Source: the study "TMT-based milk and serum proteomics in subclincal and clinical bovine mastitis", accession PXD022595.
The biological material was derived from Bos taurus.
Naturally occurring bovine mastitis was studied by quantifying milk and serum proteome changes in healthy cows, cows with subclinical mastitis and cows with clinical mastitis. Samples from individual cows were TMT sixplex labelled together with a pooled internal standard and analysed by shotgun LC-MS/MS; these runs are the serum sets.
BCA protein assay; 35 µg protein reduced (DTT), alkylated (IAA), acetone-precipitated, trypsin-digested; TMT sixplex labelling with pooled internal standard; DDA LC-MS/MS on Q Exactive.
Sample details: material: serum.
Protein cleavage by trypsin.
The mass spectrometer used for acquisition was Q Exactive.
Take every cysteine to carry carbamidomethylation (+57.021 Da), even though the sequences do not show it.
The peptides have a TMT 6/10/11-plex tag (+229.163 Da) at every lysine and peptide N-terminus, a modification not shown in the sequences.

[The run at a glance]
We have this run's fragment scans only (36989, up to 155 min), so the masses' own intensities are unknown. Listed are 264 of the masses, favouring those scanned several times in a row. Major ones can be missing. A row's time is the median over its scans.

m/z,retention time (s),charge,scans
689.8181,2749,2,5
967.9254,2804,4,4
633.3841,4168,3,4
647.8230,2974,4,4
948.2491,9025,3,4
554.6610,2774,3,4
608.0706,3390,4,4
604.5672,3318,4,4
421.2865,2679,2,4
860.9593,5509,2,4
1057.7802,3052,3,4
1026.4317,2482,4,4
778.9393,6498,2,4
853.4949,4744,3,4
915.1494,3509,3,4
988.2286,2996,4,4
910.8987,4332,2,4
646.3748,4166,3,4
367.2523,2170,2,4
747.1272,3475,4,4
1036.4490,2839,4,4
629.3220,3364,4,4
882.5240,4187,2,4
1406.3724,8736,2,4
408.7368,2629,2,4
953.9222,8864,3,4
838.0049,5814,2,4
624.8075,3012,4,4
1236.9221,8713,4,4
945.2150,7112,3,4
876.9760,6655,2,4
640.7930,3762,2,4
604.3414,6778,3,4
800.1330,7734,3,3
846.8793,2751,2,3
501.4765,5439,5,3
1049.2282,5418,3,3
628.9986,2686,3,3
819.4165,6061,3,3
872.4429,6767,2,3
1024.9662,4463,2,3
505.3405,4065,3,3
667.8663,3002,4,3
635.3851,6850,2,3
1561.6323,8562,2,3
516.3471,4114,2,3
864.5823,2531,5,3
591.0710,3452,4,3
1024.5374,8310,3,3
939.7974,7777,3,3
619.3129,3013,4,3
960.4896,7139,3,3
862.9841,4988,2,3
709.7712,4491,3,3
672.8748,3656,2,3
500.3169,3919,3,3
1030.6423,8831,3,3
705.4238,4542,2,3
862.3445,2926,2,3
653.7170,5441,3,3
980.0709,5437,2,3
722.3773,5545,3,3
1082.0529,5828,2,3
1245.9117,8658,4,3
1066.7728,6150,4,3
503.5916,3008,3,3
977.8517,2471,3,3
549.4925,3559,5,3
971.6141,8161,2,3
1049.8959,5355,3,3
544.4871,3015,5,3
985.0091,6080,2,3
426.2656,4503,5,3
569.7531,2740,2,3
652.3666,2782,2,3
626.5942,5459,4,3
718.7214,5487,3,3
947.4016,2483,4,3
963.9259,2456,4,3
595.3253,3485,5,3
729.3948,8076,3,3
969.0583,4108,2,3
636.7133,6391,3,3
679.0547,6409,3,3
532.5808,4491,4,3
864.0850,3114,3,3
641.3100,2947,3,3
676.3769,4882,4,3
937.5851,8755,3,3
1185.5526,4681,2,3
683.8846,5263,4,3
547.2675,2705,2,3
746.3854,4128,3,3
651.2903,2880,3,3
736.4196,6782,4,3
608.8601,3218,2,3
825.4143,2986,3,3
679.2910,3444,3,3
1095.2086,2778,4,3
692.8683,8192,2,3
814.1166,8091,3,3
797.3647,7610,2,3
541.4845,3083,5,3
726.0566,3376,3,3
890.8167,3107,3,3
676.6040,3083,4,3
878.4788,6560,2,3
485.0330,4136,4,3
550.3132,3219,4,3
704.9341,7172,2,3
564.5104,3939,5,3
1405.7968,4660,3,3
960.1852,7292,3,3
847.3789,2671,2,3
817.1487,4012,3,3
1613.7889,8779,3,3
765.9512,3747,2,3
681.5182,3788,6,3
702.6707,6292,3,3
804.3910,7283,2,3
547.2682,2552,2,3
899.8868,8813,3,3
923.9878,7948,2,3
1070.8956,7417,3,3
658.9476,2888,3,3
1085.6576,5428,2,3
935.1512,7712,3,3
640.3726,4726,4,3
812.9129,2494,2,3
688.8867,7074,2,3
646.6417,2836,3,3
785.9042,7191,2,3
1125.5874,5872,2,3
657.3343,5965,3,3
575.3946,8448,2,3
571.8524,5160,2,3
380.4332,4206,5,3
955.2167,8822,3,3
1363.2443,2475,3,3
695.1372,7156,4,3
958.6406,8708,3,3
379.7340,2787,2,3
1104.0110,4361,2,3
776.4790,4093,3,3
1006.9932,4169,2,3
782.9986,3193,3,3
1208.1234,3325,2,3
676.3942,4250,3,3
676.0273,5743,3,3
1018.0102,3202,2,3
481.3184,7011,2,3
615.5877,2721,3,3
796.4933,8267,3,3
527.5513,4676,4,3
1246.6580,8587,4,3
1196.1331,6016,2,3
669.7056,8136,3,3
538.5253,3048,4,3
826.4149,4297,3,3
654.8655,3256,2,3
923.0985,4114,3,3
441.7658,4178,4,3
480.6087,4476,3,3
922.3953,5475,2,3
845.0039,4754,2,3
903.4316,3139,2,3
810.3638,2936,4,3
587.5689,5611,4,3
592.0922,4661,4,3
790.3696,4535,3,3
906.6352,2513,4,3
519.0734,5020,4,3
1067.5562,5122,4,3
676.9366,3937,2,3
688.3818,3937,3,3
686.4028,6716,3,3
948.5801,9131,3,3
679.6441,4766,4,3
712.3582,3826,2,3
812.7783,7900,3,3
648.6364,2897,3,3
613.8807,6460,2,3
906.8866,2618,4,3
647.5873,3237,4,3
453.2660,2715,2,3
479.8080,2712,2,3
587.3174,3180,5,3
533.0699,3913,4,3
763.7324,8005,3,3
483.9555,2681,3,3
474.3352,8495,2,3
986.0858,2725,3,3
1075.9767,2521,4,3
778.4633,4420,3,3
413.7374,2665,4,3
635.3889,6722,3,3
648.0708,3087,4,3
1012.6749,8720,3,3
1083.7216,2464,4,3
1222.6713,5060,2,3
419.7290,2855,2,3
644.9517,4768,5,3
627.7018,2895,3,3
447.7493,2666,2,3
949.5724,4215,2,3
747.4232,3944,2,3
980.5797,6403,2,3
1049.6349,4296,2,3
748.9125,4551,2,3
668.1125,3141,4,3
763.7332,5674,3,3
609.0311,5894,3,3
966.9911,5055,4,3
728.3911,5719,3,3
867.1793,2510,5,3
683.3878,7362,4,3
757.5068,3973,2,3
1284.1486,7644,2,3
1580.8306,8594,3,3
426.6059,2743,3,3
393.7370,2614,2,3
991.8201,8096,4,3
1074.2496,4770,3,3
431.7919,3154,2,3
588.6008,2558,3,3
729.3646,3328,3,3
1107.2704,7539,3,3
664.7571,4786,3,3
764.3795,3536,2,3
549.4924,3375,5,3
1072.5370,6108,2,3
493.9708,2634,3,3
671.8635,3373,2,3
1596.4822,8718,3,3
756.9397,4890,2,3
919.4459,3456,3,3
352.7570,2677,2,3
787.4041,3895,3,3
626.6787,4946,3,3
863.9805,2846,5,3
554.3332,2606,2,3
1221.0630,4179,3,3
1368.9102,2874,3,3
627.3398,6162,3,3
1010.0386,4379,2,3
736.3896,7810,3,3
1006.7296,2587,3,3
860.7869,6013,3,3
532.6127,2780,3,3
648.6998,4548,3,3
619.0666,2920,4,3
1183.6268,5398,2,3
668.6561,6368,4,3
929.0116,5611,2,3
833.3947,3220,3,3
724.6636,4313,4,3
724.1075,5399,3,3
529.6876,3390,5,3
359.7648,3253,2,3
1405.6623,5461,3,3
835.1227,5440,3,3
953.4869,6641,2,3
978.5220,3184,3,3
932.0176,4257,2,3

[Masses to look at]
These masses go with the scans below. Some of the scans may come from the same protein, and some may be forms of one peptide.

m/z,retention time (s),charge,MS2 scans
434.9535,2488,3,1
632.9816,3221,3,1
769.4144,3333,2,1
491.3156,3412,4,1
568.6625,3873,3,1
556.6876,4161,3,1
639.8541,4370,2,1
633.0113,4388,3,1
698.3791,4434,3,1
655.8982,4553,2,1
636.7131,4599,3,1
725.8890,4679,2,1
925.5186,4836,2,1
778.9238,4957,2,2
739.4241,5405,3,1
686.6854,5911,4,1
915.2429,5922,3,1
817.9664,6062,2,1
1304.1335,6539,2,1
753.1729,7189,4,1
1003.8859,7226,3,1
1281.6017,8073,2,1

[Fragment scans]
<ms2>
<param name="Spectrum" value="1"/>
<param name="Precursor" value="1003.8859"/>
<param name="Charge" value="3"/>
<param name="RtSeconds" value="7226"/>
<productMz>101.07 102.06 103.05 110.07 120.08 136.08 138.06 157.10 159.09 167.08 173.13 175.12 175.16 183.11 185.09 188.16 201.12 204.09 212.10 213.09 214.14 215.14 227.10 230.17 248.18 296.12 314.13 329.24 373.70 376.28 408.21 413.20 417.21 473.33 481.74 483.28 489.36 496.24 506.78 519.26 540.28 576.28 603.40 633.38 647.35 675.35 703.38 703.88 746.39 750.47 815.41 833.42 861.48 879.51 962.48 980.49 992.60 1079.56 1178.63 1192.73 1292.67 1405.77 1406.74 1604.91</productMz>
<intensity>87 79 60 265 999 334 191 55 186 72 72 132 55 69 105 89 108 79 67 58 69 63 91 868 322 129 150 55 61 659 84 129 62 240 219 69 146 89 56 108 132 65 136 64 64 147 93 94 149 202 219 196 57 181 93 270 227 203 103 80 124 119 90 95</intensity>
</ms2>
Interpretation: SSDGVASFVVNLPSEVTVLEFNIK (99%)
Ions assigned: 120.08 is imm F, 230.17 is whole tag, 376.28 is y1, 980.49 is b8, 992.60 is y6, 815.41 is b7-H2O, 1079.56 is b9, 750.47 is y4, 833.42 is b7, 879.51 is y5, 314.13 is int PSE, 746.39 is b6, 675.35 is b5, 489.36 is y2, 603.40 is y3, 413.20 is int PSEV, 296.12 is int PSE-H2O, 1292.67 is b11, 1405.77 is b12, 201.12 is int VT, 519.26 is b3, 185.09 is int PS, 1178.63 is b10, 1604.91 is y12, 962.48 is b8-H2O, 1192.73 is y8, 102.06 is imm E, 173.13 is int VT-CO, 167.08 is int PS-H2O, 183.11 is int VT-H2O, 576.28 is b4, 157.10 is int GV

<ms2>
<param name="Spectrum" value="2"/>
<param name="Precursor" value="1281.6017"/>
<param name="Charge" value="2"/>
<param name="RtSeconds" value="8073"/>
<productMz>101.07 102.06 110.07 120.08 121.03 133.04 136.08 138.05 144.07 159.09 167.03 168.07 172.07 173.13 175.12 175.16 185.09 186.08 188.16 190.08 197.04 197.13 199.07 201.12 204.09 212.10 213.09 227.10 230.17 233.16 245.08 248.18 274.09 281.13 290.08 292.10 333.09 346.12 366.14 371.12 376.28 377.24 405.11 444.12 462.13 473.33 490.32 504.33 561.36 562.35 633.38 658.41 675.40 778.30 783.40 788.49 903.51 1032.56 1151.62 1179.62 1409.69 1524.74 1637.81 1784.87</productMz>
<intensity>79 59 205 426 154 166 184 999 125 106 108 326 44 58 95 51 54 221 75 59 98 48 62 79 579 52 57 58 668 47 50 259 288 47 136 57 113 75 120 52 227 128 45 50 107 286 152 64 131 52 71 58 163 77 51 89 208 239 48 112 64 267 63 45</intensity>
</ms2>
Interpretation: FLANLDEFTEDIFLN[+0.9840]GCENA (75%); alternatively FLANLDEFTEDIFLNGCEN[+0.9840]A (15%)
Ions assigned (first sequence): 230.17 is whole tag, 120.08 is imm F, 1524.74 is b11, 1032.56 is b7, 903.51 is b6, 133.04 is imm C(cam), 675.40 is b4, 490.32 is b2, 561.36 is b3, 377.24 is b1, 333.09 is int N[+0.9840]GC, 1179.62 is b8, 462.13 is int N[+0.9840]GCE, 788.49 is b5, 778.30 is y7, 346.12 is int TED, 1637.81 is b12, 102.06 is imm E, 1151.62 is a8

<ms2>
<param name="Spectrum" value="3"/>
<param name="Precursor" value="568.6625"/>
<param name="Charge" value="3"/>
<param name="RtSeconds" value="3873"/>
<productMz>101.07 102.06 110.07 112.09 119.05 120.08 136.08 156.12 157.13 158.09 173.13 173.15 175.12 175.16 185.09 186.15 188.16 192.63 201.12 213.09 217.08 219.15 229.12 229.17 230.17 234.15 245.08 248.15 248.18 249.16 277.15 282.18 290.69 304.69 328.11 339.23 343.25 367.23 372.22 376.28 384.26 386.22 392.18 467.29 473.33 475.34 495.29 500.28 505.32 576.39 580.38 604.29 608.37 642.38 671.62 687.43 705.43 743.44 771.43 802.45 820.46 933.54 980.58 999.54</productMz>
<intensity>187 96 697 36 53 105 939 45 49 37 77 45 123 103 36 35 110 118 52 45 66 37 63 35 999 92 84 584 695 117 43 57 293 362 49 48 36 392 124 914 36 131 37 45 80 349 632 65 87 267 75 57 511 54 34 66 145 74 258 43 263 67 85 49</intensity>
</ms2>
Interpretation: HQLYIDETVK (99%)
Ions assigned: 230.17 is whole tag, 136.08 is imm Y, 376.28 is y1, 110.07 is imm H, 495.29 is b2, 248.15 is b2²⁺, 608.37 is b3, 367.23 is b1, 304.69 is b3²⁺, 475.34 is y2, 576.39 is y3, 820.46 is y5, 771.43 is b4, 101.07 is imm Q, 705.43 is y4, 386.22 is b4²⁺, 249.16 is int LY-CO, 102.06 is imm E, 245.08 is int DE, 173.13 is int TV-CO, 580.38 is a3, 743.44 is a4, 933.54 is y6, 687.43 is y4-H2O, 217.08 is int DE-CO, 500.28 is b6²⁺, 229.12 is int ID, 201.12 is int TV, 999.54 is b6, 339.23 is a1, 467.29 is a2, 277.15 is int LY, 802.45 is y5-H2O, 392.18 is int YID

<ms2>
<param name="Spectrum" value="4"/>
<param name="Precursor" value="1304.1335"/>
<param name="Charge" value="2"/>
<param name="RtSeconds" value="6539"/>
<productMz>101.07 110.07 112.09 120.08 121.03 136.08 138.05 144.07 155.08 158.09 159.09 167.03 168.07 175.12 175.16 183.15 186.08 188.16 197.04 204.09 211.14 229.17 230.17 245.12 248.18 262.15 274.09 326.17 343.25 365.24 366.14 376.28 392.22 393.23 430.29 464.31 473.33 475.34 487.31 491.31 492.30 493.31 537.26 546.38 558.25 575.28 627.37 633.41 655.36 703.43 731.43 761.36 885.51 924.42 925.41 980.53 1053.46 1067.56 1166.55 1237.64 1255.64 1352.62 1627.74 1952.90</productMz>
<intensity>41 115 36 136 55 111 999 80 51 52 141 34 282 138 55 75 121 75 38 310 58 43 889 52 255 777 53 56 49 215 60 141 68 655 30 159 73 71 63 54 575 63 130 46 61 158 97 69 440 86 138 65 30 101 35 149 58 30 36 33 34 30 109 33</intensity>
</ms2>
Interpretation: YVYPLDSSTWIEYWPTDSR (99%)
Ions assigned: 230.17 is whole tag, 262.15 is y2, 393.23 is b1, 492.30 is b2, 655.36 is b3, 365.24 is a1, 464.31 is a2, 575.28 is y5, 980.53 is b6, 159.09 is imm W, 175.12 is y1, 136.08 is imm Y, 1627.74 is y13, 924.42 is y7, 627.37 is a3, 183.15 is int PL-CO, 761.36 is y6, 558.25 is y5-NH3, 211.14 is int PL, 1053.46 is y8, 326.17 is int PLD, 158.09 is y1-NH3, 245.12 is y2-NH3, 112.09 is imm R-NH3, 1166.55 is y9, 1255.64 is b9, 1237.64 is b9-H2O, 1952.90 is y16, 1067.56 is b7, 1352.62 is y10

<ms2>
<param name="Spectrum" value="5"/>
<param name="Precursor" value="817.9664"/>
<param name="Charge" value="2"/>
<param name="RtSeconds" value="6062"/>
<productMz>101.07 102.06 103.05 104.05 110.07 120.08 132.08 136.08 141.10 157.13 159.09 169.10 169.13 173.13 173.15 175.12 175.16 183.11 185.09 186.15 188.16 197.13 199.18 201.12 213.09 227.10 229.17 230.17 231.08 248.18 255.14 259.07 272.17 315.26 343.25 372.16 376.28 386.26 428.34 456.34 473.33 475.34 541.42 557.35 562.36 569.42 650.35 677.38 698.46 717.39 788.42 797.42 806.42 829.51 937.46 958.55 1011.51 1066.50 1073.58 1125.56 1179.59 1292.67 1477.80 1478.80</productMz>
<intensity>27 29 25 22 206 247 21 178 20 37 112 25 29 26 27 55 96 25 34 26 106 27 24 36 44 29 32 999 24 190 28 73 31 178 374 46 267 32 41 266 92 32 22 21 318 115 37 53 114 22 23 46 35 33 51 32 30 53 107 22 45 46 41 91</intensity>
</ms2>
Interpretation: LLIEMEDWK (99%)
Ions assigned: 230.17 is whole tag, 343.25 is b1, 562.36 is y2, 376.28 is y1, 456.34 is b2, 315.26 is a1, 569.42 is b3, 698.46 is b4, 159.09 is imm W, 1073.58 is b7, 677.38 is y3, 1066.50 is y6, 937.46 is y5, 1292.67 is y8, 1179.59 is y7, 428.34 is a2, 806.42 is y4, 829.51 is b5, 958.55 is b6, 102.06 is imm E, 788.42 is y4-H2O, 104.05 is imm M, 541.42 is a3

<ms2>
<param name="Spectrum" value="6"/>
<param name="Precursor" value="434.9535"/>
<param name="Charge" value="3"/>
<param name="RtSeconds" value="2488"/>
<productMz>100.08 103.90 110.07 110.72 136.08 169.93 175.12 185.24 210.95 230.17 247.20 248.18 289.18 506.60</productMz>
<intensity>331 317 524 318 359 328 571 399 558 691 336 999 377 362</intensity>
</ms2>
Interpretation: no reliable match

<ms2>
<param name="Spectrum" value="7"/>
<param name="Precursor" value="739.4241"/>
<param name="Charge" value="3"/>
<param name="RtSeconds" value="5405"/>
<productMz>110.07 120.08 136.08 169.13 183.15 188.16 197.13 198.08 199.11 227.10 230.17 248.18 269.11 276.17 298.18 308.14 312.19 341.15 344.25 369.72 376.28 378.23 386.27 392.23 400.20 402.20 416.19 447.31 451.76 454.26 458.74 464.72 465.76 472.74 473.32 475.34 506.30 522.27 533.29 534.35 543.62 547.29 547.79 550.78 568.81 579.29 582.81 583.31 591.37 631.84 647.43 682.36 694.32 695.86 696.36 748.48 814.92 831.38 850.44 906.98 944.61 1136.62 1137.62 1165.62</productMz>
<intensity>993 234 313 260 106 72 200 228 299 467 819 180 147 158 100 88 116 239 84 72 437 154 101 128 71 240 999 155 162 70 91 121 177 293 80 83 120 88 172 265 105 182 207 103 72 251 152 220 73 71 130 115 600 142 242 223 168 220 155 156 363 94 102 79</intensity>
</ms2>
Interpretation: DSFDHLVGGIPVTLSAK with an M+2 precursor (99%)
Ions assigned: 416.19 is b5²⁺, 110.07 is imm H, 230.17 is whole tag, 694.32 is b4, 376.28 is y1, 472.74 is b6²⁺, 534.35 is y3, 579.29 is b3, 120.08 is imm F, 748.48 is y5, 831.38 is b5, 447.31 is y2, 647.43 is y4, 550.78 is b8²⁺, 298.18 is int PVT, 522.27 is b7²⁺

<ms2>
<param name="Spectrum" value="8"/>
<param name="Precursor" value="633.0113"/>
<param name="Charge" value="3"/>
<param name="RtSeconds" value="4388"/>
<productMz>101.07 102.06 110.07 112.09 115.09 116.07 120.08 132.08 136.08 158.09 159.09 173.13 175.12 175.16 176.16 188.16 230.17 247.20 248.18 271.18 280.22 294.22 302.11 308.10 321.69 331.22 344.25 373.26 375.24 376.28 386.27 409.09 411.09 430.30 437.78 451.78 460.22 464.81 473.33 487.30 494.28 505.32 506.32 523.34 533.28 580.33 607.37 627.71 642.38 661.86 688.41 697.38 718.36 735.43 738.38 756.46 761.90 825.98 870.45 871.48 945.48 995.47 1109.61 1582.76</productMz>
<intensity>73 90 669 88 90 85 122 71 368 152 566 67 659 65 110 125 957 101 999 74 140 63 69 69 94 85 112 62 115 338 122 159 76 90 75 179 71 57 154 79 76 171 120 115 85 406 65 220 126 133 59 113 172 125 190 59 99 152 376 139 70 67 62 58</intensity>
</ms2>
Interpretation: KWEAADYAESLR (85%); alternatively KWEAEGYAESLR (10%)
The evidence is split between these peptides.
Ions assigned (first sequence): 230.17 is whole tag, 175.12 is y1, 159.09 is imm W, 580.33 is b6²⁺, 136.08 is imm Y, 738.38 is y6, 451.78 is b3²⁺, 158.09 is y1-NH3, 661.86 is b7²⁺, 375.24 is y3, 697.38 is b8²⁺, 761.90 is b9²⁺, 102.06 is imm E, 112.09 is imm R-NH3, 487.30 is b4²⁺, 271.18 is y2-NH3, 995.47 is y9, 294.22 is b1²⁺

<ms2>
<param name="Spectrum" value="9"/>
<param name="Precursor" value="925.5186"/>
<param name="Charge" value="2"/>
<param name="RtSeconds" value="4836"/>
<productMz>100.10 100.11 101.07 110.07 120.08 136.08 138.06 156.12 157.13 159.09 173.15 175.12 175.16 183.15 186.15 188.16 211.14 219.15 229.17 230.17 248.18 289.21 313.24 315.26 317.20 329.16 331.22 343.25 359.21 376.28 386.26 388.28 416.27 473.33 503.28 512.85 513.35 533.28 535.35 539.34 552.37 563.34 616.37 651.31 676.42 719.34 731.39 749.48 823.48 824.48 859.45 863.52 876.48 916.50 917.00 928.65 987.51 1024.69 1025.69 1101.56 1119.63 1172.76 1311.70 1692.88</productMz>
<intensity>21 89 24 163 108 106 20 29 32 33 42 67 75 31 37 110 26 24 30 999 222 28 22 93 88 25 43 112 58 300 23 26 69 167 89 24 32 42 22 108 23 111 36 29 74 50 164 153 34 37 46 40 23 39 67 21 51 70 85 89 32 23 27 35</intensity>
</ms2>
Interpretation: ICLDQQNPLYK (99%)
Ions assigned: 230.17 is whole tag, 376.28 is y1, 731.39 is b4, 749.48 is y4, 343.25 is b1, 539.34 is y2, 136.08 is imm Y, 315.26 is a1, 1101.56 is b7, 503.28 is b2, 917.00 is parent-NH3²⁺, 987.51 is b6, 859.45 is b5, 863.52 is y5, 616.37 is b3, 1119.63 is y7, 1311.70 is b9, 101.07 is imm Q

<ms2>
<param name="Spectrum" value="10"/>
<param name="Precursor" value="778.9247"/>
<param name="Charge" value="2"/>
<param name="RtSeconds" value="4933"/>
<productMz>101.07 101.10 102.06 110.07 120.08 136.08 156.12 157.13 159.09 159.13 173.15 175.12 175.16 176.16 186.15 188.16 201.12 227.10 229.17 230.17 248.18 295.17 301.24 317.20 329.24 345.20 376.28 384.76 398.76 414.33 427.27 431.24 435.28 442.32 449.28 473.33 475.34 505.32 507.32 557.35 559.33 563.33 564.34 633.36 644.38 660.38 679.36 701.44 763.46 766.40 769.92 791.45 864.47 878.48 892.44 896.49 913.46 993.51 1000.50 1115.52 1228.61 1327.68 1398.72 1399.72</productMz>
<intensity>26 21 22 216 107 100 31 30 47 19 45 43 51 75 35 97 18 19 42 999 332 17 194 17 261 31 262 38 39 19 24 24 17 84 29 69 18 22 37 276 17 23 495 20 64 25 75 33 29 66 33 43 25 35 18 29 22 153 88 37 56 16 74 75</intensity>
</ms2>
Interpretation: VTDVFETCK (95%)
Ions assigned: 230.17 is whole tag, 376.28 is y1, 329.24 is b1, 301.24 is a1, 120.08 is imm F, 766.40 is y4, 644.38 is b4, 1228.61 is y8, 791.45 is b5, 769.92 is parent-H2O²⁺, 763.46 is a5, 102.06 is imm E, 913.46 is y5

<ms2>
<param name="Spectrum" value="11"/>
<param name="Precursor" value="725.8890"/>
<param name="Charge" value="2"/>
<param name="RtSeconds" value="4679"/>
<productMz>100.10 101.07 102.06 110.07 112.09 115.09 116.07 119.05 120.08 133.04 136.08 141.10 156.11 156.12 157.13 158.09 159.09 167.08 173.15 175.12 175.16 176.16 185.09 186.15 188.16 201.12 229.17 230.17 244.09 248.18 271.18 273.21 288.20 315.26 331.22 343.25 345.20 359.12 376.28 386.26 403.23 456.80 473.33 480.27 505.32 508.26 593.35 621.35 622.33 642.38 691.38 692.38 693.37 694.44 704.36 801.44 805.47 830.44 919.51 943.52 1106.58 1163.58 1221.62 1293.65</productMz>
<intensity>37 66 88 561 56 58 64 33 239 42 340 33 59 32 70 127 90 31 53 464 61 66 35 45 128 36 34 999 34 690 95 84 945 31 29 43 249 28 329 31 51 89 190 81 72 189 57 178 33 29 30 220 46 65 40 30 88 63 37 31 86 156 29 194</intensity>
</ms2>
Interpretation: DYIALNEDLR (98%)
Ions assigned: 230.17 is whole tag, 288.20 is y2, 175.12 is y1, 136.08 is imm Y, 345.20 is b1, 692.38 is b4, 508.26 is b2, 621.35 is b3, 1163.58 is b8, 158.09 is y1-NH3, 271.18 is y2-NH3, 102.06 is imm E, 805.47 is b5, 1106.58 is y9, 480.27 is a2, 830.44 is y7, 593.35 is a3, 112.09 is imm R-NH3, 403.23 is y3, 919.51 is b6, 244.09 is int NE, 943.52 is y8, 359.12 is int NED

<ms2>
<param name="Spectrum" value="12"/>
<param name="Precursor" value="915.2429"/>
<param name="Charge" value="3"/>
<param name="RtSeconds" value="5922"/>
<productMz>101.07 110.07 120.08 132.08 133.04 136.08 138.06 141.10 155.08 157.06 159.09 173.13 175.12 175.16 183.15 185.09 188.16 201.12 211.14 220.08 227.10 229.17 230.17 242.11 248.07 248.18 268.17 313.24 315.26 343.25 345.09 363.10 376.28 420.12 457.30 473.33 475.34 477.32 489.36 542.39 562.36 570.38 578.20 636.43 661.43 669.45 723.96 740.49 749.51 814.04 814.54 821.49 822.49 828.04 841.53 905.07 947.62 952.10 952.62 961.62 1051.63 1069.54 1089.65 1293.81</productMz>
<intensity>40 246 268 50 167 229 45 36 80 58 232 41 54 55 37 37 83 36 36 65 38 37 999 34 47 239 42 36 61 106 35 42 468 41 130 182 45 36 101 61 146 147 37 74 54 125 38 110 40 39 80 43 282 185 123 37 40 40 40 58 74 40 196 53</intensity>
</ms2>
Interpretation: LNLVATPLFVKPGIPYSVK (99%)
Ions assigned: 230.17 is whole tag, 376.28 is y1, 822.49 is y5, 120.08 is imm F, 136.08 is imm Y, 1089.65 is y8, 828.04 is b11²⁺, 570.38 is b3, 457.30 is b2, 669.45 is b4, 841.53 is b6, 740.49 is b5, 343.25 is b1, 155.08 is int PG, 814.54 is int PLFVK, 315.26 is a1, 542.39 is a3, 961.62 is b14²⁺, 475.34 is y2, 268.17 is int PGI, 952.10 is y13²⁺, 952.62 is b14-H2O²⁺, 723.96 is y9²⁺, 905.07 is b13²⁺, 183.15 is int PL-CO, 211.14 is int PL

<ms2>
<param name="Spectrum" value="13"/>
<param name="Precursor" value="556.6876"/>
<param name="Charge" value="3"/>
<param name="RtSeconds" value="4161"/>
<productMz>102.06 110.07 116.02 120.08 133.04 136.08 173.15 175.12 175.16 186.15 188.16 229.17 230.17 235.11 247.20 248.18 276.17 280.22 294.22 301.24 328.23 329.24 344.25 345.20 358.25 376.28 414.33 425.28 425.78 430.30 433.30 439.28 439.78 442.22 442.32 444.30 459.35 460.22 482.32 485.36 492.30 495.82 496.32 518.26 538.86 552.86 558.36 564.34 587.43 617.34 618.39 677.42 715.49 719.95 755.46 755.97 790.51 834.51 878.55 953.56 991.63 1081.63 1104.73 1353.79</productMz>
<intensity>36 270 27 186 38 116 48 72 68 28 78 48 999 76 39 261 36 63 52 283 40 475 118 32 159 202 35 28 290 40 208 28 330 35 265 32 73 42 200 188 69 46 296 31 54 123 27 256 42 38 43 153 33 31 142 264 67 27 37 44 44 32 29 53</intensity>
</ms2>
Interpretation: KQYLIMGK (99%)
Ions assigned: 230.17 is whole tag, 439.78 is b3²⁺, 496.32 is b4²⁺, 564.34 is y3, 433.30 is y2, 376.28 is y1, 358.25 is b2²⁺, 677.42 is y4, 552.86 is b5²⁺, 136.08 is imm Y, 790.51 is y5, 294.22 is b1²⁺, 953.56 is y6, 991.63 is b4, 618.39 is b6²⁺, 587.43 is b1, 878.55 is b3, 715.49 is b2, 1081.63 is y7, 1104.73 is b5

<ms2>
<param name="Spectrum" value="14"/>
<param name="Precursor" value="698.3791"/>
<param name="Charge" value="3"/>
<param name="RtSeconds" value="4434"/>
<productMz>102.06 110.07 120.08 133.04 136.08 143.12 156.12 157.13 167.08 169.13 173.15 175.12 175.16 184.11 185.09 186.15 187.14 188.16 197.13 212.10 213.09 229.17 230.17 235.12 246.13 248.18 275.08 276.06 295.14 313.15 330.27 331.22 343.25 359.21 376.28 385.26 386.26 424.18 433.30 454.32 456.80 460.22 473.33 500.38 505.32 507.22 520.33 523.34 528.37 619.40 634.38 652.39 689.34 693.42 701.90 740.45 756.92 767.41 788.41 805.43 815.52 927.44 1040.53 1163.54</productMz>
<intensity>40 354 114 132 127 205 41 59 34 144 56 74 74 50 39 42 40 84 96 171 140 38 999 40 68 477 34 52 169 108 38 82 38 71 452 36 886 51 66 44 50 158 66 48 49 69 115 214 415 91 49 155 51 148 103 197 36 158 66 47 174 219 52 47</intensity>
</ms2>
Interpretation: TPCTVTCNIPVVSGK with an M+2 precursor (45%); alternatively TPCTVTCN[+0.9840]IPVVSGK with an M+1 precursor (40%)
Deamidation and a 13C precursor both add about 1 Da.
Ions assigned (first sequence): 230.17 is whole tag, 376.28 is y1, 815.52 is y6, 133.04 is imm C(cam), 520.33 is y3, 701.90 is y11²⁺, 619.40 is y4, 331.22 is b1, 788.41 is b5, 433.30 is y2, 1163.54 is b8

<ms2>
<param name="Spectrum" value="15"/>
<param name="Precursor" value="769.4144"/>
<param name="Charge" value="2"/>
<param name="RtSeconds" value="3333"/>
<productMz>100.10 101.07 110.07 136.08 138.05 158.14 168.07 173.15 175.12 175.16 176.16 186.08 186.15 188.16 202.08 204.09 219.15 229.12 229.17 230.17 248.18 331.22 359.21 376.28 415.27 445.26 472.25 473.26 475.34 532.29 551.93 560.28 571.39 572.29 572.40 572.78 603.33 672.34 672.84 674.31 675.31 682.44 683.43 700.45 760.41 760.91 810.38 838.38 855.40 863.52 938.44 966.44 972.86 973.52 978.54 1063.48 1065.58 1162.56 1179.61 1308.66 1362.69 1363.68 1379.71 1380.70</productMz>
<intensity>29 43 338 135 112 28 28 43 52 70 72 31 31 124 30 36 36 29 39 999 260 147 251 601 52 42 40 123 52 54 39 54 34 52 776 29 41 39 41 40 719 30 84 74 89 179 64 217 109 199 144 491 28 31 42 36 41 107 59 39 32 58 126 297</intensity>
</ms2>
Interpretation: ENSDYQPVK (99%)
Ions assigned: 230.17 is whole tag, 572.40 is y3, 675.31 is b4, 376.28 is y1, 966.44 is b6, 359.21 is b1, 838.38 is b5, 863.52 is y5, 760.91 is parent-NH3²⁺, 331.22 is a1, 938.44 is a6, 136.08 is imm Y, 473.26 is b2, 1162.56 is b8, 760.41 is parent-H2O²⁺, 683.43 is y4-NH3, 700.45 is y4, 810.38 is a5, 1179.61 is y8, 532.29 is a3, 560.28 is b3, 475.34 is y2, 101.07 is imm Q, 445.26 is a2, 978.54 is y6, 1065.58 is y7, 1063.48 is b7, 682.44 is y4-H2O, 202.08 is int NS

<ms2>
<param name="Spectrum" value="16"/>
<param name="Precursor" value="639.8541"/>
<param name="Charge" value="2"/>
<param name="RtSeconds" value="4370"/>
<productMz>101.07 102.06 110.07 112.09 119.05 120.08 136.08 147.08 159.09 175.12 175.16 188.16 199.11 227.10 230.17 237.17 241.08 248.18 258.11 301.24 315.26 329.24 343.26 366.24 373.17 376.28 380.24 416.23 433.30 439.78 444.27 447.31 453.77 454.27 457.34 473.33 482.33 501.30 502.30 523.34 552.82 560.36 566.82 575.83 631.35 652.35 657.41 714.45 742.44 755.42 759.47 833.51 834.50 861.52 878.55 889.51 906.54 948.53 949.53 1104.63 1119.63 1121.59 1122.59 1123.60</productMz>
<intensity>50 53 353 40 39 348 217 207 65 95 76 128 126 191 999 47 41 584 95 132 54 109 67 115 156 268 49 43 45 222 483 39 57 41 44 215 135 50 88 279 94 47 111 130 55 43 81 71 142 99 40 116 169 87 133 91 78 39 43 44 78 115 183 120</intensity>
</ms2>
Interpretation: IRPYFPEQ (99%)
Ions assigned: 230.17 is whole tag, 120.08 is imm F, 136.08 is imm Y, 147.08 is y1, 373.17 is y3, 742.44 is b4-NH3, 482.33 is b2-NH3, 878.55 is a5, 566.82 is b7²⁺, 258.11 is y2-H2O, 889.51 is b5-NH3, 502.30 is b6²⁺, 906.54 is b5, 453.77 is b5²⁺, 631.35 is parent-NH3²⁺, 315.26 is a1, 102.06 is imm E, 101.07 is imm Q, 380.24 is b4²⁺, 112.09 is imm R-NH3, 759.47 is b4

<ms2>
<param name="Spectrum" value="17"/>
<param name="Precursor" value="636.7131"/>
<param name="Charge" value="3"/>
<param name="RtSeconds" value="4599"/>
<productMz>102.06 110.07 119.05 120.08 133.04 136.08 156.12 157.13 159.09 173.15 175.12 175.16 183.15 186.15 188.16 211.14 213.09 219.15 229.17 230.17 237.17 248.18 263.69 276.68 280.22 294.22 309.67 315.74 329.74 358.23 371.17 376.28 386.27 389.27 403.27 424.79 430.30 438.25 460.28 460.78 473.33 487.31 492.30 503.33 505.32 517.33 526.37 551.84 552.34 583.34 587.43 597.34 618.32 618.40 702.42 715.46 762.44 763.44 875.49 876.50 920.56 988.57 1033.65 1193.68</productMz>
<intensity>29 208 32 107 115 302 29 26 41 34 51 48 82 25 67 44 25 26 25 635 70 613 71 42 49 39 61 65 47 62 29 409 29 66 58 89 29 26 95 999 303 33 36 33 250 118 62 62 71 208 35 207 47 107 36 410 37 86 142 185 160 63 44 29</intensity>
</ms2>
Interpretation: KAFDICPLEK (99%)
Ions assigned: 460.78 is b4²⁺, 230.17 is whole tag, 715.46 is y4, 376.28 is y1, 505.32 is y2, 597.34 is b6²⁺, 920.56 is b4, 875.49 is y5, 517.33 is b5²⁺, 133.04 is imm C(cam), 120.08 is imm F, 618.40 is y3, 183.15 is int PL-CO, 988.57 is y6, 358.23 is y4²⁺, 403.27 is b3²⁺, 329.74 is b2²⁺, 211.14 is int PL, 1033.65 is b5, 294.22 is b1²⁺, 587.43 is b1, 487.31 is y2-H2O, 1193.68 is b6, 371.17 is int ICP, 102.06 is imm E, 438.25 is y5²⁺

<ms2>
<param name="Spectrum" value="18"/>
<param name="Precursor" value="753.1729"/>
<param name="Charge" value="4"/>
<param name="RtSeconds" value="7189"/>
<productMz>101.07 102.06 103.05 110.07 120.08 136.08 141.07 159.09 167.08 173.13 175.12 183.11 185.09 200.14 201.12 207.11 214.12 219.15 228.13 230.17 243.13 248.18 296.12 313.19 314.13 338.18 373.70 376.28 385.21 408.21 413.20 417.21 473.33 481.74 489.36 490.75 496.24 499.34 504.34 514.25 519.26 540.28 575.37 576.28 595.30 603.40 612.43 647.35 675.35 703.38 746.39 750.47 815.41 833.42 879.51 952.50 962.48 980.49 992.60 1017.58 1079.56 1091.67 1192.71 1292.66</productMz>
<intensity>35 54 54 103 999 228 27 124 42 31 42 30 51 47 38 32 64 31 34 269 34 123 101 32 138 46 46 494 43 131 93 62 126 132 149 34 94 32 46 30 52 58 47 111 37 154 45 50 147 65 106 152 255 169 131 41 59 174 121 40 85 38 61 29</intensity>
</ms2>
The same neutral mass as scan 1, at another charge. The peaks in common include that scan's b11, y1, y2, y3, y4, y5, y6 and y8.
Interpretation: SSDGVASFVVNLPSEVTVLEFNIK (99%)
Ions assigned: 120.08 is imm F, 376.28 is y1, 230.17 is whole tag, 815.41 is b7-H2O, 980.49 is b8, 833.42 is b7, 603.40 is y3, 750.47 is y4, 489.36 is y2, 675.35 is b5, 314.13 is int PSE, 879.51 is y5, 992.60 is y6, 576.28 is b4, 746.39 is b6, 296.12 is int PSE-H2O, 413.20 is int PSEV, 1079.56 is b9, 214.12 is int VN, 1192.71 is y8, 962.48 is b8-H2O, 102.06 is imm E, 519.26 is b3, 185.09 is int PS, 647.35 is a5, 200.14 is int NL-CO, 167.08 is int PS-H2O, 952.50 is a8, 201.12 is int VT, 1091.67 is y7, 228.13 is int NL, 243.13 is int LE, 313.19 is int VVN, 173.13 is int VT-CO, 183.11 is int VT-H2O, 514.25 is int PSEVT, 1292.66 is b11

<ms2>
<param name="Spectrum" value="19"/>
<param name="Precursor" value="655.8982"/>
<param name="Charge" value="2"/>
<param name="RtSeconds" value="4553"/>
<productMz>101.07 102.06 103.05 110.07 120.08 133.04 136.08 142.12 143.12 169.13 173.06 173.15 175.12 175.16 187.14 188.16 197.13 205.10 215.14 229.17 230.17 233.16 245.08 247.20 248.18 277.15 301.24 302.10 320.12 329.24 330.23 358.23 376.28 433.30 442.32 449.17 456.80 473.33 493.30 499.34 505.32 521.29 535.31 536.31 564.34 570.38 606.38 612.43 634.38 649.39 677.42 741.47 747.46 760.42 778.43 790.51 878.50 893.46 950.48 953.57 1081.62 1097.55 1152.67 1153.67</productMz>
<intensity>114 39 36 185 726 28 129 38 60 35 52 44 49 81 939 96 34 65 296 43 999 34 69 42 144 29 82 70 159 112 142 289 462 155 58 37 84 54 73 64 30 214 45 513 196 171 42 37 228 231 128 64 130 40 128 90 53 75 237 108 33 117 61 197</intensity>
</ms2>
Relative to scan 13, this peptide measures about 357.26 Da lighter. Recurring here: that scan's y1, y2, y3, y4, y5 and y6. Moved by the same mass: scan 13's b2 to 358.23 (b1 here), b3 to 521.29 (b2 here), b4 to 634.38 (b3 here), b5 to 747.46 (b4 here).
Interpretation: QYLIMGK (99%)
Ions assigned: 230.17 is whole tag, 376.28 is y1, 358.23 is b1, 634.38 is b3, 521.29 is b2, 564.34 is y3, 433.30 is y2, 330.23 is a1, 747.46 is b4, 136.08 is imm Y, 677.42 is y4, 101.07 is imm Q, 953.57 is y6, 790.51 is y5, 493.30 is a2, 878.50 is b5, 606.38 is a3
Likely interfering peptide: VLGIEPPK/2 at m/z 655.93, with 442.32 is b2, 473.33 is y2, 499.34 is b3, 570.38 is y3, 612.43 is b4, 741.47 is b5

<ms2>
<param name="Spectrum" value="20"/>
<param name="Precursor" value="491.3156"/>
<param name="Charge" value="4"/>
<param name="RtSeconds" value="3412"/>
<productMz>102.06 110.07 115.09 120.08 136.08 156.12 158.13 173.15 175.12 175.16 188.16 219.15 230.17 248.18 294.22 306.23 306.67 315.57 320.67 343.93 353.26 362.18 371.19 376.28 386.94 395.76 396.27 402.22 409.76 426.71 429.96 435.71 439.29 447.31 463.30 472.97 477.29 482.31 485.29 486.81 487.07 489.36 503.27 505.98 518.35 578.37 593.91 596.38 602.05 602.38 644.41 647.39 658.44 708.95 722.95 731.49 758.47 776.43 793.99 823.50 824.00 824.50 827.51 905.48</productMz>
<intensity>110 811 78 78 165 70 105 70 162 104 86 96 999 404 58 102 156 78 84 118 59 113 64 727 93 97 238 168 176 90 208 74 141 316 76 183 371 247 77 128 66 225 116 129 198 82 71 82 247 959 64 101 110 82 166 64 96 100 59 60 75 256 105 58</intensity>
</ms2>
Interpretation: KKIEEEAAK (99%)
Ions assigned: 230.17 is whole tag, 376.28 is y1, 447.31 is y2, 482.31 is b6³⁺, 396.27 is b4³⁺, 518.35 is y3, 722.95 is b6²⁺, 439.29 is b5³⁺, 505.98 is b7³⁺, 486.81 is parent-H2O⁴⁺, 658.44 is b5²⁺, 102.06 is imm E, 647.39 is y4, 776.43 is y5, 758.47 is b7²⁺, 315.57 is b2³⁺, 593.91 is b4²⁺, 487.07 is parent-NH3⁴⁺, 793.99 is b8²⁺, 353.26 is b3³⁺, 905.48 is y6, 294.22 is b1²⁺

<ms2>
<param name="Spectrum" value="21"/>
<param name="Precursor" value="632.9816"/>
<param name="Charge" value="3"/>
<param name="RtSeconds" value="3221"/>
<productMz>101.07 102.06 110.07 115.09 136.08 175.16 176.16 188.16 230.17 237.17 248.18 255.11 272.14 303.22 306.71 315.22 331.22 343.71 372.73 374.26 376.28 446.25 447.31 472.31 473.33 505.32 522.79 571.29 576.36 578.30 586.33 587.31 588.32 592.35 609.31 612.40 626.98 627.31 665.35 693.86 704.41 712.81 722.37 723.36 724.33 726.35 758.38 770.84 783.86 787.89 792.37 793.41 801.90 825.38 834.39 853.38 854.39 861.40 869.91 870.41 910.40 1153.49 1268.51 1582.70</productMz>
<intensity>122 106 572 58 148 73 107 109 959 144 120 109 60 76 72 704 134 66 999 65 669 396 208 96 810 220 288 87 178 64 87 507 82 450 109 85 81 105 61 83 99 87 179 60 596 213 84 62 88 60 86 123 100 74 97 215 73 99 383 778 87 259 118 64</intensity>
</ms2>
Interpretation: TDYDEGQDDRPK (99%)
Ions assigned: 372.73 is y4²⁺, 230.17 is whole tag, 473.33 is y2, 315.22 is y3²⁺, 376.28 is y1, 724.33 is b4, 587.31 is y8²⁺, 446.25 is b2, 522.79 is y7²⁺, 1153.49 is b8, 853.38 is b5, 726.35 is y10²⁺, 136.08 is imm Y, 237.17 is y2²⁺, 331.22 is b1, 101.07 is imm Q, 1268.51 is b9, 609.31 is b3, 102.06 is imm E, 627.31 is parent-H2O³⁺ 13C, 783.86 is y11²⁺, 910.40 is b6, 712.81 is b10²⁺, 612.40 is y3-NH3, 626.98 is parent-H2O³⁺, 303.22 is a1, 825.38 is a5, 306.71 is y3-NH3²⁺, 578.30 is y8-H2O²⁺, 272.14 is int DR

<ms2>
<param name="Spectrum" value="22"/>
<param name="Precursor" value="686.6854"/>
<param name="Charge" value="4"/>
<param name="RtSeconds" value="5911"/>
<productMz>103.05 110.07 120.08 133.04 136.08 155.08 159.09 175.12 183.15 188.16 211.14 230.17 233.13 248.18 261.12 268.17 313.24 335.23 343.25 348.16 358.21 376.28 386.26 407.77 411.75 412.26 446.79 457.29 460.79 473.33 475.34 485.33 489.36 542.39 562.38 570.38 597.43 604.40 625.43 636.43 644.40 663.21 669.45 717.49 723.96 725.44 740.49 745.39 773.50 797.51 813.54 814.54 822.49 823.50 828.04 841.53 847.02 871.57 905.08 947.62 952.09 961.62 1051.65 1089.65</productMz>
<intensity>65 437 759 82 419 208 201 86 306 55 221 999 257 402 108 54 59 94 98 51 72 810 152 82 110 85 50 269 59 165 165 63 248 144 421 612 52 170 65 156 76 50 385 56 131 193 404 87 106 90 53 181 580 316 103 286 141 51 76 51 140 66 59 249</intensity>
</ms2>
Same neutral mass as scan 12, in a different charge state and at about the same time. The peaks in common include scan 12's b13²⁺, b14²⁺, y1, y2, y5, y8, y9²⁺ and y13²⁺.
Interpretation: LNLVATPLFVKPGIPYSVK (99%)
Ions assigned: 230.17 is whole tag, 376.28 is y1, 120.08 is imm F, 570.38 is b3, 822.49 is y5, 562.38 is y3, 136.08 is imm Y, 740.49 is b5, 669.45 is b4, 183.15 is int PL-CO, 841.53 is b6, 233.13 is int PY-CO, 1089.65 is y8, 211.14 is int PL, 155.08 is int PG, 725.44 is y4, 814.54 is int PLFVK, 604.40 is int FVK, 475.34 is y2, 542.39 is a3, 847.02 is y11²⁺, 952.09 is y13²⁺, 723.96 is y9²⁺, 411.75 is y5²⁺, 261.12 is int PY, 773.50 is y10²⁺, 828.04 is b11²⁺, 343.25 is b1, 905.08 is b13²⁺, 358.21 is int PLF, 961.62 is b14²⁺, 625.43 is int KPGI, 717.49 is int LFVK, 268.17 is int PGI, 813.54 is a6, 348.16 is int PYS

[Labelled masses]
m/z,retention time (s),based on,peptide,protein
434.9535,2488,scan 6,not assigned,-
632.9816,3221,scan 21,TDYDEGQDDRPK,FGB
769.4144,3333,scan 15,ENSDYQPVK,Complement C5 (F1MY85)
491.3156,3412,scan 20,KKIEEEAAK,Complement C5 (F1MY85)
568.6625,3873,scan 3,HQLYIDETVK,FGB
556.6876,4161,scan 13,KQYLIMGK,Complement C5 (F1MY85)
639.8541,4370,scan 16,IRPYFPEQ,FGB
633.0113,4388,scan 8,KWEAADYAESLR,MHC class I antigen (A0A7U1GHM3)
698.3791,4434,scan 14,TPCTVTCNIPVVSGK with an M+2 precursor (uncertain),FGB
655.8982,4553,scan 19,QYLIMGK,Complement C5 (F1MY85)
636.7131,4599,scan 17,KAFDICPLEK,Complement C5 (F1MY85)
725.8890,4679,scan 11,DYIALNEDLR,MHC class I antigen (A0A7U1GHM3)
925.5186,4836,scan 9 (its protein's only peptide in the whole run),ICLDQQNPLYK,PPBP (rests on one peptide)
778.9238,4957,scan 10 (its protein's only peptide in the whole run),VTDVFETCK,ALPK2 (rests on one peptide)
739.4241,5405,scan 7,DSFDHLVGGIPVTLSAK with an M+2 precursor,Complement C5 (F1MY85)
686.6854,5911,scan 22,LNLVATPLFVKPGIPYSVK,Complement C5 (F1MY85)
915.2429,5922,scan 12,LNLVATPLFVKPGIPYSVK,Complement C5 (F1MY85)
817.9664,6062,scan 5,LLIEMEDWK,FGB
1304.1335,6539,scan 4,YVYPLDSSTWIEYWPTDSR,Complement C5 (F1MY85)
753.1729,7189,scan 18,SSDGVASFVVNLPSEVTVLEFNIK,Complement C5 (F1MY85)
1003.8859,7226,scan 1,SSDGVASFVVNLPSEVTVLEFNIK,Complement C5 (F1MY85)
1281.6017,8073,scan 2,FLANLDEFTEDIFLN[+0.9840]GCENA (uncertain),Complement C5 (F1MY85)

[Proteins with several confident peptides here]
- Scans 1, 2, 4, 7, 12, 13, 15, 17, 18, 19, 20 and 22: 10 peptides of Complement C5 (C5, F1MY85). These scans cover residues 354-372, 377-393, 413-436, 681-689, 1120-1128, 1154-1163, 1613-1620, 1633-1651 and 1658-1677 of its 1677 residues.
- Scans 3, 5, 14, 16 and 21: 5 peptides of Fibrinogen beta chain (FGB, P02676). These scans cover residues 4-15, 156-165, 202-216, 317-325 and 461-468 of its 468 residues.
- Scans 8 and 11: 2 peptides of MHC class I antigen (A0A7U1GHM3). These scans cover residues 143-152 and 167-178 of its 358 residues.